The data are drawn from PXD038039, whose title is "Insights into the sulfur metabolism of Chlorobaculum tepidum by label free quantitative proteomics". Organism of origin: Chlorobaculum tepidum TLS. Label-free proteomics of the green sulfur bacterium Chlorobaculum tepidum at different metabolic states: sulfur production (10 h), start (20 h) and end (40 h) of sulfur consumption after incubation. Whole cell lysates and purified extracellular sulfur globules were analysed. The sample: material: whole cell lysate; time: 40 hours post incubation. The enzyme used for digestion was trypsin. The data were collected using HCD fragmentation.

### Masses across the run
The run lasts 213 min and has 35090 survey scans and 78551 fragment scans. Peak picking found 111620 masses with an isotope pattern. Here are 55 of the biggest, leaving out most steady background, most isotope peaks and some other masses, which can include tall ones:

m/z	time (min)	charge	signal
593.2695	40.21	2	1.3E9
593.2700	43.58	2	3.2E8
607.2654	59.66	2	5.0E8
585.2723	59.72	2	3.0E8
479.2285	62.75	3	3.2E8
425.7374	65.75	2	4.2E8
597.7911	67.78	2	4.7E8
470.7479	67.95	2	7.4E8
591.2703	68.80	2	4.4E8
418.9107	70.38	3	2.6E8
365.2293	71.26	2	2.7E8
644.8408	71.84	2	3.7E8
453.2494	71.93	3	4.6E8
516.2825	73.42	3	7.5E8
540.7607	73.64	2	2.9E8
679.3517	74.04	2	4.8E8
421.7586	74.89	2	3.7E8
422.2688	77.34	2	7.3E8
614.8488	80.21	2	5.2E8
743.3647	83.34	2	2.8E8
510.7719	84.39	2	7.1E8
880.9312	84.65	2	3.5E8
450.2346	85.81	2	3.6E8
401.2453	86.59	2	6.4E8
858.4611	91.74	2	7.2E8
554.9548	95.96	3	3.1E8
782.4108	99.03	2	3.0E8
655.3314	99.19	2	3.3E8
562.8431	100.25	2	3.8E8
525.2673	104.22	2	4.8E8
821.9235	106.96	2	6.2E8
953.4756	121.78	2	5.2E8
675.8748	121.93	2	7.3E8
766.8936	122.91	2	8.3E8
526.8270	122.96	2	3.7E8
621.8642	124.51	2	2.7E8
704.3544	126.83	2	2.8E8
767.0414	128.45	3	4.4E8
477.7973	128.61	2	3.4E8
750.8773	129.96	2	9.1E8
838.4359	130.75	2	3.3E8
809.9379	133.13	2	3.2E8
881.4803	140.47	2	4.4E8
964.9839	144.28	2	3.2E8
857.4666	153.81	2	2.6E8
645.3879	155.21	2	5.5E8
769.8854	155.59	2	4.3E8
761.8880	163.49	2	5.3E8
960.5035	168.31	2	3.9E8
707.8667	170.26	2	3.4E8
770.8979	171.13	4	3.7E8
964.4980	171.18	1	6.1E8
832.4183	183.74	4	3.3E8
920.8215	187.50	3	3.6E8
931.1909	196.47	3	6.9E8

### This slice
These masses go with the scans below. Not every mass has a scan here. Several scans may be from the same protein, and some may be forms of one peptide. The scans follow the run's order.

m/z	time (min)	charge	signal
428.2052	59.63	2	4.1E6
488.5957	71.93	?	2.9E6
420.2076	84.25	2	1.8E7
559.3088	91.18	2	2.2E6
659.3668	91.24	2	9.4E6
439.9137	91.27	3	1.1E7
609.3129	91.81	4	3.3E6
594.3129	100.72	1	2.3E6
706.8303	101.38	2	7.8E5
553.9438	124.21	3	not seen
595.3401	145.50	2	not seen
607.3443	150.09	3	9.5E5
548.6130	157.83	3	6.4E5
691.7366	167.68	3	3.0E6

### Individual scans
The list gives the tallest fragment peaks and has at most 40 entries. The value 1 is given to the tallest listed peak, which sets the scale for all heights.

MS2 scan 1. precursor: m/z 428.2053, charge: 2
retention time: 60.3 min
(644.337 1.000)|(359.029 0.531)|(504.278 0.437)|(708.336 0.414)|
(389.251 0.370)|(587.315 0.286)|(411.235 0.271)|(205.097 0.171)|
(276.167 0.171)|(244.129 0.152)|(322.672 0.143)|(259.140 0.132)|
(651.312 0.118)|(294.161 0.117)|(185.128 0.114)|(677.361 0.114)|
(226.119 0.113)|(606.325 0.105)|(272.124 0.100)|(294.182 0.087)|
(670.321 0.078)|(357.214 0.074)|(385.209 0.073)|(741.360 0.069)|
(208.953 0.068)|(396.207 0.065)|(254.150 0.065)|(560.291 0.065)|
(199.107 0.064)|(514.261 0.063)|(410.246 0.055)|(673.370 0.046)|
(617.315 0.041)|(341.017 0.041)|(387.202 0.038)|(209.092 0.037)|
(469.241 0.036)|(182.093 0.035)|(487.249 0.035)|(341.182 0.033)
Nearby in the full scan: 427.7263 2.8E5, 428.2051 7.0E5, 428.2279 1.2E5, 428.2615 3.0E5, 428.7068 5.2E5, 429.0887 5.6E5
Sequence: FGM(ox)DITR (prob. 0.99)
From: DNA-directed RNA polymerase subunit alpha (rpoA, Q8KAJ8)
Peak labels:
(644.337 1.000) y6-CH4SO+|(359.029 0.531) ?|(504.278 0.437) y4+|(708.336 0.414) y6+|
(389.251 0.370) y3+|(587.315 0.286) y5-CH4SO+|(411.235 0.271) ?|(205.097 0.171) b2+|
(276.167 0.171) y2+|(244.129 0.152) y4-NH3++|(322.672 0.143) ?|(259.140 0.132) y2-NH3+|
(651.312 0.118) y5+|(294.161 0.117) ?|(185.128 0.114) ?|(677.361 0.114) ?|
(226.119 0.113) ?|(606.325 0.105) ?|(272.124 0.100) ?|(294.182 0.087) ?|
(670.321 0.078) ?|(357.214 0.074) ?|(385.209 0.073) ?|(741.360 0.069) ?|
(208.953 0.068) ?|(396.207 0.065) p-CH4SO++|(254.150 0.065) ?|(560.291 0.065) ?|
(199.107 0.064) ?|(514.261 0.063) ?|(410.246 0.055) ?|(673.370 0.046) ?|
(617.315 0.041) ?|(341.017 0.041) ?|(387.202 0.038) ?|(209.092 0.037) ?|
(469.241 0.036) ?|(182.093 0.035) ?|(487.249 0.035) y4-NH3+|(341.182 0.033) ?

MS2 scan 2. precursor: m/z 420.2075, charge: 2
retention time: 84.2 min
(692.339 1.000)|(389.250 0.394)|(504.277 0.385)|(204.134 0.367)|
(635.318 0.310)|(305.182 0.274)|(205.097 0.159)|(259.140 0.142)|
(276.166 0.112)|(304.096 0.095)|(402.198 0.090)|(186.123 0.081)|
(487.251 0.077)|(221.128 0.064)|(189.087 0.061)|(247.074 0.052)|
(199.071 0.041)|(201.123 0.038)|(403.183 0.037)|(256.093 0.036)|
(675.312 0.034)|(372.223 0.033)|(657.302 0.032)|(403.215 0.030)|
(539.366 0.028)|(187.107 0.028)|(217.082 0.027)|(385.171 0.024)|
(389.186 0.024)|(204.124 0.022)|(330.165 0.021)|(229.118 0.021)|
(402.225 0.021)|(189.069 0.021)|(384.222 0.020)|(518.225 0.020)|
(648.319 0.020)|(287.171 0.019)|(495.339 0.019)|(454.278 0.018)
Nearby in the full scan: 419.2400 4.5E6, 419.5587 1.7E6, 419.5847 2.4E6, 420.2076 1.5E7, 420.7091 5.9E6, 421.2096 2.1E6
Relative to scan 1, the neutral mass is about 16.00 Da lighter. Shared peaks include that scan's b2+, y2+, y3+ and y4+. Moved by the same mass: scan 1's y5+ to 635.318, y6+ to 692.339.
Sequence: FGMDITR (prob. 0.99)
From: DNA-directed RNA polymerase subunit alpha (rpoA, Q8KAJ8)
Peak labels:
(692.339 1.000) y6+|(389.250 0.394) y3+|(504.277 0.385) y4+|(204.134 0.367) ?|
(635.318 0.310) y5+|(305.182 0.274) ?|(205.097 0.159) b2+|(259.140 0.142) y2-NH3+|
(276.166 0.112) y2+|(304.096 0.095) internal GMD|(402.198 0.090) ?|(186.123 0.081) ?|
(487.251 0.077) y4-NH3+|(221.128 0.064) ?|(189.087 0.061) ?|(247.074 0.052) internal MD|
(199.071 0.041) ?|(201.123 0.038) internal DI-CO|(403.183 0.037) ?|(256.093 0.036) ?|
(675.312 0.034) y6-NH3+|(372.223 0.033) y3-NH3+|(657.302 0.032) ?|(403.215 0.030) ?|
(539.366 0.028) ?|(187.107 0.028) ?|(217.082 0.027) ?|(385.171 0.024) ?|
(389.186 0.024) ?|(204.124 0.022) ?|(330.165 0.021) internal DIT|(229.118 0.021) internal DI|
(402.225 0.021) ?|(189.069 0.021) internal GM|(384.222 0.020) ?|(518.225 0.020) ?|
(648.319 0.020) ?|(287.171 0.019) ?|(495.339 0.019) ?|(454.278 0.018) ?

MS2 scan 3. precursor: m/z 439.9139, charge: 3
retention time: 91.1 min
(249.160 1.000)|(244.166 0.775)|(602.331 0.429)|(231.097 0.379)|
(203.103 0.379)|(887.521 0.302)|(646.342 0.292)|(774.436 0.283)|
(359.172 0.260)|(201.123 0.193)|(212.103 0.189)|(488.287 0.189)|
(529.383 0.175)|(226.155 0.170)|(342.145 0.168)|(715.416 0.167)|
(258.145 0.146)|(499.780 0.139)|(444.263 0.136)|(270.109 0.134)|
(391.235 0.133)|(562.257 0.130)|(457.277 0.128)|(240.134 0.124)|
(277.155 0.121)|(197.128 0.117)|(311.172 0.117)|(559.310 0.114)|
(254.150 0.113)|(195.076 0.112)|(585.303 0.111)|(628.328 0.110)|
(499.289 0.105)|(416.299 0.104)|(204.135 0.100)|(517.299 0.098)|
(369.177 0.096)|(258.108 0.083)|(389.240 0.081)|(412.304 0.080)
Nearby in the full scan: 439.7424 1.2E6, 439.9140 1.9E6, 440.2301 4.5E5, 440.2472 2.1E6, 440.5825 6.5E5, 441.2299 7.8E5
Sequence: SLTELKEQLEK (prob. 0.99)
From: DNA-directed RNA polymerase subunit alpha (rpoA, Q8KAJ8)
Peak labels:
(249.160 1.000) ?|(244.166 0.775) ?|(602.331 0.429) ?|(231.097 0.379) ?|
(203.103 0.379) ?|(887.521 0.302) y7+|(646.342 0.292) y5+|(774.436 0.283) y6+|
(359.172 0.260) ?|(201.123 0.193) b2+|(212.103 0.189) ?|(488.287 0.189) ?|
(529.383 0.175) ?|(226.155 0.170) ?|(342.145 0.168) ?|(715.416 0.167) ?|
(258.145 0.146) y2-H2O+|(499.780 0.139) y8-H2O++|(444.263 0.136) y7++|(270.109 0.134) ?|
(391.235 0.133) ?|(562.257 0.130) ?|(457.277 0.128) ?|(240.134 0.124) ?|
(277.155 0.121) ?|(197.128 0.117) ?|(311.172 0.117) ?|(559.310 0.114) y9++|
(254.150 0.113) ?|(195.076 0.112) ?|(585.303 0.111) ?|(628.328 0.110) y5-H2O+|
(499.289 0.105) y4-H2O+|(416.299 0.104) ?|(204.135 0.100) ?|(517.299 0.098) y4+|
(369.177 0.096) ?|(258.108 0.083) ?|(389.240 0.081) y3+|(412.304 0.080) ?
Another precursor seems to contribute: YINPFPK/2 at m/z 439.74, with 244.166 y2+, 277.155 b2+, 391.235 y3+, 488.287 y4+, 602.331 y5+, 715.416 y6+

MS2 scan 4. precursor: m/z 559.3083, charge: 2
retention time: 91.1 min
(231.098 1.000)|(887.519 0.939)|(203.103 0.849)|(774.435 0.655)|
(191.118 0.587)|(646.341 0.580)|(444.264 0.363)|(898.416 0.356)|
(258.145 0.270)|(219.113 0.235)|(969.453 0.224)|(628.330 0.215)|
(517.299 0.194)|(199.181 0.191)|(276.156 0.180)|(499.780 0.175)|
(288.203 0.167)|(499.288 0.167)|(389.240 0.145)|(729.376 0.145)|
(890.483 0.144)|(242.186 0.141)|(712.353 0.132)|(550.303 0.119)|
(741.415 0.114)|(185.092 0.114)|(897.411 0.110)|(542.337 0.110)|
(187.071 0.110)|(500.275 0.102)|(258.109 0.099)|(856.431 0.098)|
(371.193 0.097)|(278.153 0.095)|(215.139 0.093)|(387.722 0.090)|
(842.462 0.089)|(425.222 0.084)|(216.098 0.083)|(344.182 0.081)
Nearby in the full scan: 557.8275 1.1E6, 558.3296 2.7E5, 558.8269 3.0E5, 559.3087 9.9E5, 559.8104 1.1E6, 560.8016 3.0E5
Relative to scan 3, this peptide measures about 200.12 Da lighter. Shared peaks include that scan's y3+, y4+, y5+, y6+, y7+ and y7++.
Sequence: TELKEQLEK (prob. 0.99)
From: DNA-directed RNA polymerase subunit alpha (rpoA, Q8KAJ8)
Peak labels:
(231.098 1.000) b2+|(887.519 0.939) y7+|(203.103 0.849) a2+|(774.435 0.655) y6+|
(191.118 0.587) ?|(646.341 0.580) y5+|(444.264 0.363) y7++|(898.416 0.356) ?|
(258.145 0.270) y2-H2O+|(219.113 0.235) ?|(969.453 0.224) ?|(628.330 0.215) y5-H2O+|
(517.299 0.194) y4+|(199.181 0.191) ?|(276.156 0.180) y2+|(499.780 0.175) y8-H2O++|
(288.203 0.167) ?|(499.288 0.167) y4-H2O+|(389.240 0.145) y3+|(729.376 0.145) b6+|
(890.483 0.144) ?|(242.186 0.141) internal LK|(712.353 0.132) b6-NH3+|(550.303 0.119) p-H2O++|
(741.415 0.114) ?|(185.092 0.114) ?|(897.411 0.110) ?|(542.337 0.110) ?|
(187.071 0.110) ?|(500.275 0.102) y4-NH3+|(258.109 0.099) internal EQ|(856.431 0.098) ?|
(371.193 0.097) internal EQL|(278.153 0.095) ?|(215.139 0.093) ?|(387.722 0.090) y6++|
(842.462 0.089) b7+|(425.222 0.084) ?|(216.098 0.083) ?|(344.182 0.081) b3+

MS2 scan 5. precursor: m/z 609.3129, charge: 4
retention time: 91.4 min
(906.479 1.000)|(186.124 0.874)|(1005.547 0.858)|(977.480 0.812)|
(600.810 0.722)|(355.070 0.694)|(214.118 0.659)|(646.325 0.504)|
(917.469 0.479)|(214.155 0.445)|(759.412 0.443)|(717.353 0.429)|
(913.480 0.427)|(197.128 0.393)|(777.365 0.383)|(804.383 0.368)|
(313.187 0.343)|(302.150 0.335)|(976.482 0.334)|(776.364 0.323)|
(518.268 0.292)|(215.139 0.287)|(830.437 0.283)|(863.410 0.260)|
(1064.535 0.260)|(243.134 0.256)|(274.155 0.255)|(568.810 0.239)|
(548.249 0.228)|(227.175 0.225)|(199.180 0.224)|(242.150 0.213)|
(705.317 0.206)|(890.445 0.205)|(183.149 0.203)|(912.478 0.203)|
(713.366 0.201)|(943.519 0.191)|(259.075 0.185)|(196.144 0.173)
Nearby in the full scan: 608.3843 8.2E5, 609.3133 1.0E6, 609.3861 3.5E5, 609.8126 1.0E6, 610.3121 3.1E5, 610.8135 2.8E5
Sequence: unidentified

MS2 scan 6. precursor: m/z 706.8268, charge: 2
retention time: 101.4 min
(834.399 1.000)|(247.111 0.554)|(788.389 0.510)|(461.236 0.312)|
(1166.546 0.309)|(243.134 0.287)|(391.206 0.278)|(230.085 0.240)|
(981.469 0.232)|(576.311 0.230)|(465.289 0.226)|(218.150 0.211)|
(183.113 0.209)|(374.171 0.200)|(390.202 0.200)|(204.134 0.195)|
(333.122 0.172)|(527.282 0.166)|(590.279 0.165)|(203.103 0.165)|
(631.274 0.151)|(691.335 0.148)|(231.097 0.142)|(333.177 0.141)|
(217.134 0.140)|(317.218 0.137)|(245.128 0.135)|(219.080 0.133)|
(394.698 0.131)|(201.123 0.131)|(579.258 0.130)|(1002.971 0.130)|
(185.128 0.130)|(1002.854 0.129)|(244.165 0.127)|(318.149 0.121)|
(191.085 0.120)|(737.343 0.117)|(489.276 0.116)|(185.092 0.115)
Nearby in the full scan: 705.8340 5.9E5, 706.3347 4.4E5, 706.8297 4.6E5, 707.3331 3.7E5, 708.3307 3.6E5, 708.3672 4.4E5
Sequence: VM(ox)ANFPFEGAEGK (prob. 0.99)
From: Pseudouridine synthase (rluD, Q8KCW1)
Peak labels:
(834.399 1.000) y8+|(247.111 0.554) b2+|(788.389 0.510) ?|(461.236 0.312) y5+|
(1166.546 0.309) y11+|(243.134 0.287) ?|(391.206 0.278) ?|(230.085 0.240) ?|
(981.469 0.232) y9+|(576.311 0.230) ?|(465.289 0.226) ?|(218.150 0.211) ?|
(183.113 0.209) b2-CH4SO+|(374.171 0.200) internal PFE|(390.202 0.200) ?|(204.134 0.195) y2+|
(333.122 0.172) internal M(ox)AN|(527.282 0.166) ?|(590.279 0.165) y6+|(203.103 0.165) ?|
(631.274 0.151) internal PFEGAE|(691.335 0.148) ?|(231.097 0.142) ?|(333.177 0.141) y3+|
(217.134 0.140) ?|(317.218 0.137) ?|(245.128 0.135) ?|(219.080 0.133) ?|
(394.698 0.131) ?|(201.123 0.131) ?|(579.258 0.130) b5+|(1002.971 0.130) ?|
(185.128 0.130) ?|(1002.854 0.129) ?|(244.165 0.127) ?|(318.149 0.121) b3+|
(191.085 0.120) ?|(737.343 0.117) y7+|(489.276 0.116) ?|(185.092 0.115) ?

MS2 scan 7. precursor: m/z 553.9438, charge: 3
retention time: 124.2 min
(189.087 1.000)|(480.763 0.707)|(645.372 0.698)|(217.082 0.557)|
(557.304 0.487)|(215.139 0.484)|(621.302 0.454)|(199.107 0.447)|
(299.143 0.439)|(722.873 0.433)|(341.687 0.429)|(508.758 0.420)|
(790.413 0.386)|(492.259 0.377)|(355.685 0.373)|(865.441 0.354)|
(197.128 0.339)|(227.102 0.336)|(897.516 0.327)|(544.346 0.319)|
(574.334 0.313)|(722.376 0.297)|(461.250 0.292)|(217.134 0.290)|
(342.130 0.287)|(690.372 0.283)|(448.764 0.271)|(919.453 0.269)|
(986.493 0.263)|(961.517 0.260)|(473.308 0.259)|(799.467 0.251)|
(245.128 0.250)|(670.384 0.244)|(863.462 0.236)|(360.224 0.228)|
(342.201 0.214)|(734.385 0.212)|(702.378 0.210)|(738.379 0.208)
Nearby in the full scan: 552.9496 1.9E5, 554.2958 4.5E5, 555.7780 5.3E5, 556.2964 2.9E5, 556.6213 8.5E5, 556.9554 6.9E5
Sequence: SEPFTHNLLELM(ox)GR (prob. 0.90)
From: Pseudouridine synthase (rluD, Q8KCW1)
Peak labels:
(189.087 1.000) a2+|(480.763 0.707) ?|(645.372 0.698) ?|(217.082 0.557) b2+|
(557.304 0.487) y5-CH4SO+|(215.139 0.484) ?|(621.302 0.454) y5+|(199.107 0.447) ?|
(299.143 0.439) ?|(722.873 0.433) y12++ M+1|(341.687 0.429) ?|(508.758 0.420) ?|
(790.413 0.386) ?|(492.259 0.377) y4+|(355.685 0.373) ?|(865.441 0.354) ?|
(197.128 0.339) ?|(227.102 0.336) ?|(897.516 0.327) y8-CH4SO+|(544.346 0.319) ?|
(574.334 0.313) ?|(722.376 0.297) y12++|(461.250 0.292) ?|(217.134 0.290) ?|
(342.130 0.287) ?|(690.372 0.283) y12-CH4SO++|(448.764 0.271) ?|(919.453 0.269) ?|
(986.493 0.263) ?|(961.517 0.260) y8+|(473.308 0.259) ?|(799.467 0.251) ?|
(245.128 0.250) ?|(670.384 0.244) y6-CH4SO+|(863.462 0.236) ?|(360.224 0.228) ?|
(342.201 0.214) ?|(734.385 0.212) y6+|(702.378 0.210) ?|(738.379 0.208) ?
Another precursor seems to contribute: KGQFLAPEDMALAAAK/3 at m/z 554.30, with 360.224 y4+, 461.250 b4+, 473.308 y5+, 544.346 y6+, 574.334 b5+, 645.372 b6+, 790.413 y8+, 919.453 y9+, 986.493 b9+

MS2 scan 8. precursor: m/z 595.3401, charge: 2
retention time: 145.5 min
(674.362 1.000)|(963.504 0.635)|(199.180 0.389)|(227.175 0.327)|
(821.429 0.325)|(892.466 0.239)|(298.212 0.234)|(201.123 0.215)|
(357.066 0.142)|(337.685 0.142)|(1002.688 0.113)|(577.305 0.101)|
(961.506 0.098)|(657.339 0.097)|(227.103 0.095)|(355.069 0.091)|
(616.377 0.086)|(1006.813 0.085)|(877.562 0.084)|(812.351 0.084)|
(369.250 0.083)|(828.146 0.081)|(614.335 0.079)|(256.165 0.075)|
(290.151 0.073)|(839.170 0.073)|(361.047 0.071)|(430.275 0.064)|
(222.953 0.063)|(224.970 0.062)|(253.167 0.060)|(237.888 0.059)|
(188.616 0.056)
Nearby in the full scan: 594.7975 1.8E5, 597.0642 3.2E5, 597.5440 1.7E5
Sequence: LLAAFPPFASR (prob. 0.99)
From: Transporter, putative (CT0102, Q8KG66)
Peak labels:
(674.362 1.000) y6+|(963.504 0.635) y9+|(199.180 0.389) a2+|(227.175 0.327) b2+|
(821.429 0.325) y7+|(892.466 0.239) y8+|(298.212 0.234) b3+|(201.123 0.215) ?|
(357.066 0.142) ?|(337.685 0.142) y6++|(1002.688 0.113) ?|(577.305 0.101) y5+|
(961.506 0.098) ?|(657.339 0.097) y6-NH3+|(227.103 0.095) ?|(355.069 0.091) ?|
(616.377 0.086) ?|(1006.813 0.085) ?|(877.562 0.084) ?|(812.351 0.084) ?|
(369.250 0.083) b4+|(828.146 0.081) ?|(614.335 0.079) ?|(256.165 0.075) internal LAA|
(290.151 0.073) internal AAF|(839.170 0.073) ?|(361.047 0.071) ?|(430.275 0.064) ?|
(222.953 0.063) ?|(224.970 0.062) ?|(253.167 0.060) ?|(237.888 0.059) ?|
(188.616 0.056) ?

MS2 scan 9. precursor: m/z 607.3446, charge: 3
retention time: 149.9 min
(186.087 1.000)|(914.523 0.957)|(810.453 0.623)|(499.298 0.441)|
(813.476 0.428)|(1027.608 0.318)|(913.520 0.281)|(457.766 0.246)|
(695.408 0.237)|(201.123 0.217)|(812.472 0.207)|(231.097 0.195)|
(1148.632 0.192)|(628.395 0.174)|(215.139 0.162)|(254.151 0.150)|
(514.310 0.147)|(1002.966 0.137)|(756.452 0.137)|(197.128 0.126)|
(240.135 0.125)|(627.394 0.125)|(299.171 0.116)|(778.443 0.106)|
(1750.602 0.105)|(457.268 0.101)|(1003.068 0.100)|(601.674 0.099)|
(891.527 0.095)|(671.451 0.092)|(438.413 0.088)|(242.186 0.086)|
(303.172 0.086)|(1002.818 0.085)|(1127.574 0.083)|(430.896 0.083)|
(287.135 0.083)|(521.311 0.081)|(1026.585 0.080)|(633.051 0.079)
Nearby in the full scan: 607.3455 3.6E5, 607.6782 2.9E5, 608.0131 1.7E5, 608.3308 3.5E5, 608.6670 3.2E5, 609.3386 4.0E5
Against scan 3, this peptide measures about 502.29 Da heavier. Shared peaks include that scan's b2+. Moved by the same mass, divided by the ion's charge: that scan's y3+ to 891.527 (y7+ here), y5+ to 1148.632 (y9+ here), y7++ to 695.408 (y11++ here), y9++ to 810.453 (y13++ here).
Sequence: SLTELKEQLEKFNLK (prob. 0.90)
From: DNA-directed RNA polymerase subunit alpha (rpoA, Q8KAJ8)
Peak labels:
(186.087 1.000) ?|(914.523 0.957) ?|(810.453 0.623) y13++|(499.298 0.441) ?|
(813.476 0.428) ?|(1027.608 0.318) ?|(913.520 0.281) ?|(457.766 0.246) ?|
(695.408 0.237) y11++|(201.123 0.217) b2+|(812.472 0.207) ?|(231.097 0.195) ?|
(1148.632 0.192) y9+|(628.395 0.174) ?|(215.139 0.162) ?|(254.151 0.150) ?|
(514.310 0.147) ?|(1002.966 0.137) ?|(756.452 0.137) ?|(197.128 0.126) ?|
(240.135 0.125) ?|(627.394 0.125) ?|(299.171 0.116) ?|(778.443 0.106) y6+|
(1750.602 0.105) ?|(457.268 0.101) ?|(1003.068 0.100) ?|(601.674 0.099) p-NH3+++|
(891.527 0.095) y7+|(671.451 0.092) ?|(438.413 0.088) ?|(242.186 0.086) y2-H2O+|
(303.172 0.086) ?|(1002.818 0.085) ?|(1127.574 0.083) ?|(430.896 0.083) ?|
(287.135 0.083) ?|(521.311 0.081) y4+|(1026.585 0.080) ?|(633.051 0.079) ?

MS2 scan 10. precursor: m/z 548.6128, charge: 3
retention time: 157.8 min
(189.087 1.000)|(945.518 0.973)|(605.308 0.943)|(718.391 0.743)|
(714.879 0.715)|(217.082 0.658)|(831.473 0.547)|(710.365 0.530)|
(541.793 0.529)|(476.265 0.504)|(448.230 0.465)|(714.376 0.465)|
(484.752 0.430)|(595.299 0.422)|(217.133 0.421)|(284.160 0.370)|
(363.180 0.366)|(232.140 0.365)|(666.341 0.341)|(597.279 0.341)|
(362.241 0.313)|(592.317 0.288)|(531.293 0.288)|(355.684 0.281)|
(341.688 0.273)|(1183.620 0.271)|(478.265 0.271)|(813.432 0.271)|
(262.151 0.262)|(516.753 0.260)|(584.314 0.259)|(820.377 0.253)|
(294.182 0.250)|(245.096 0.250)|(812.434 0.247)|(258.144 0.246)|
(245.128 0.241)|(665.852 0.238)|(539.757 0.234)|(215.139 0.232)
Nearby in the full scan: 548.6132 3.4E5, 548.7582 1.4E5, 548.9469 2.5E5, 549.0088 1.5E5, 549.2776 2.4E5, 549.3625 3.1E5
Compared with scan 7, this peptide measures about 15.99 Da lighter. Shared peaks include that scan's b2+. Shifted by that mass, divided by the ion's charge: that scan's y4+ to 476.265, y5+ to 605.308, y6+ to 718.391, y8+ to 945.518, y12++ to 714.376.
Sequence: SEPFTHNLLELMGR (prob. 0.99)
From: Pseudouridine synthase (rluD, Q8KCW1)
Peak labels:
(189.087 1.000) a2+|(945.518 0.973) y8+|(605.308 0.943) y5+|(718.391 0.743) y6+|
(714.879 0.715) y12++ M+1|(217.082 0.658) b2+|(831.473 0.547) y7+|(710.365 0.530) internal PFTHNL|
(541.793 0.529) y9++|(476.265 0.504) y4+|(448.230 0.465) ?|(714.376 0.465) y12++|
(484.752 0.430) ?|(595.299 0.422) ?|(217.133 0.421) internal PF-CO|(284.160 0.370) ?|
(363.180 0.366) y3+|(232.140 0.365) y2+|(666.341 0.341) ?|(597.279 0.341) internal PFTHN|
(362.241 0.313) ?|(592.317 0.288) y10++|(531.293 0.288) ?|(355.684 0.281) ?|
(341.688 0.273) ?|(1183.620 0.271) y10+|(478.265 0.271) ?|(813.432 0.271) ?|
(262.151 0.262) ?|(516.753 0.260) ?|(584.314 0.259) ?|(820.377 0.253) ?|
(294.182 0.250) ?|(245.096 0.250) ?|(812.434 0.247) ?|(258.144 0.246) ?|
(245.128 0.241) internal PF|(665.852 0.238) y11++|(539.757 0.234) ?|(215.139 0.232) ?

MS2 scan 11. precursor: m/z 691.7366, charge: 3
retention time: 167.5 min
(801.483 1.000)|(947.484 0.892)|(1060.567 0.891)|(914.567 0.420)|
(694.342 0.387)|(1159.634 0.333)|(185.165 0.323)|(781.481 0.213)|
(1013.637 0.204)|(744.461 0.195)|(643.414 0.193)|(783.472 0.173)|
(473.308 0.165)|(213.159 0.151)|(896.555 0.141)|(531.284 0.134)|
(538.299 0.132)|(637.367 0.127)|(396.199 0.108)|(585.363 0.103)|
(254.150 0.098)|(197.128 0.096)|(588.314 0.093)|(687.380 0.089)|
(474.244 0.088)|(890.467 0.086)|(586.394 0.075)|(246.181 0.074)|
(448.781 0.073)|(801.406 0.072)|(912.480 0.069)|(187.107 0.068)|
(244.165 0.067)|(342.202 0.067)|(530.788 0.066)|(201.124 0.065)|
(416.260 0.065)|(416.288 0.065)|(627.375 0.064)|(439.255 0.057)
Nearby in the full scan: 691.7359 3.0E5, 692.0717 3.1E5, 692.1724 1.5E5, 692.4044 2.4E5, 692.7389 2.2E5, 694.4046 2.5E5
Sequence: KTTAEYPVGIVLGTGLGGLVK (prob. 0.99)
From: Purine nucleoside phosphorylase (deoD, Q8KBH2)
Peak labels:
(801.483 1.000) y9+|(947.484 0.892) b9+|(1060.567 0.891) b10+|(914.567 0.420) y10+|
(694.342 0.387) b6+|(1159.634 0.333) b11+|(185.165 0.323) internal IV-CO|(781.481 0.213) ?|
(1013.637 0.204) y11+|(744.461 0.195) y8+|(643.414 0.193) y7+|(783.472 0.173) y9-H2O+|
(473.308 0.165) y5+|(213.159 0.151) internal IV|(896.555 0.141) y10-H2O+|(531.284 0.134) ?|
(538.299 0.132) ?|(637.367 0.127) ?|(396.199 0.108) b7++|(585.363 0.103) ?|
(254.150 0.098) internal PVG|(197.128 0.096) internal PV|(588.314 0.093) ?|(687.380 0.089) ?|
(474.244 0.088) b9++|(890.467 0.086) b8+|(586.394 0.075) y6+|(246.181 0.074) y2+|
(448.781 0.073) y10-H2O++|(801.406 0.072) ?|(912.480 0.069) ?|(187.107 0.068) ?|
(244.165 0.067) ?|(342.202 0.067) ?|(530.788 0.066) b10++|(201.124 0.065) ?|
(416.260 0.065) ?|(416.288 0.065) y4+|(627.375 0.064) ?|(439.255 0.057) ?

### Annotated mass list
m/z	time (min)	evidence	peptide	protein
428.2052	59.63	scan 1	FGM(ox)DITR	rpoA
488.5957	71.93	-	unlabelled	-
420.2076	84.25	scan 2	FGMDITR	rpoA
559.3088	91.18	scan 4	TELKEQLEK	rpoA
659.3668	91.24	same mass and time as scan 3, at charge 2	SLTELKEQLEK	rpoA
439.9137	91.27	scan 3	SLTELKEQLEK	rpoA
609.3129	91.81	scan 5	unlabelled	-
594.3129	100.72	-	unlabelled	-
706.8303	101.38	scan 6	VM(ox)ANFPFEGAEGK	rluD
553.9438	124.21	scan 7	SEPFTHNLLELM(ox)GR	rluD
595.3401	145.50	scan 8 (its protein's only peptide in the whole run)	LLAAFPPFASR	Transporter, putative (Q8KG66) (rests on one peptide)
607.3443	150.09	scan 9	SLTELKEQLEKFNLK	rpoA
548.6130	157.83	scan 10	SEPFTHNLLELMGR	rluD
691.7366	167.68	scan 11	KTTAEYPVGIVLGTGLGGLVK	deoD

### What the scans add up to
- Scans 1, 2, 3, 4 and 9: 4 peptides of DNA-directed RNA polymerase subunit alpha (rpoA, Q8KAJ8). These scans cover residues 302-323 of its 328 residues.
- Scans 6, 7 and 10: 2 peptides of Pseudouridine synthase (rluD, Q8KCW1). These scans cover residues 197-209 and 269-282 of its 329 residues.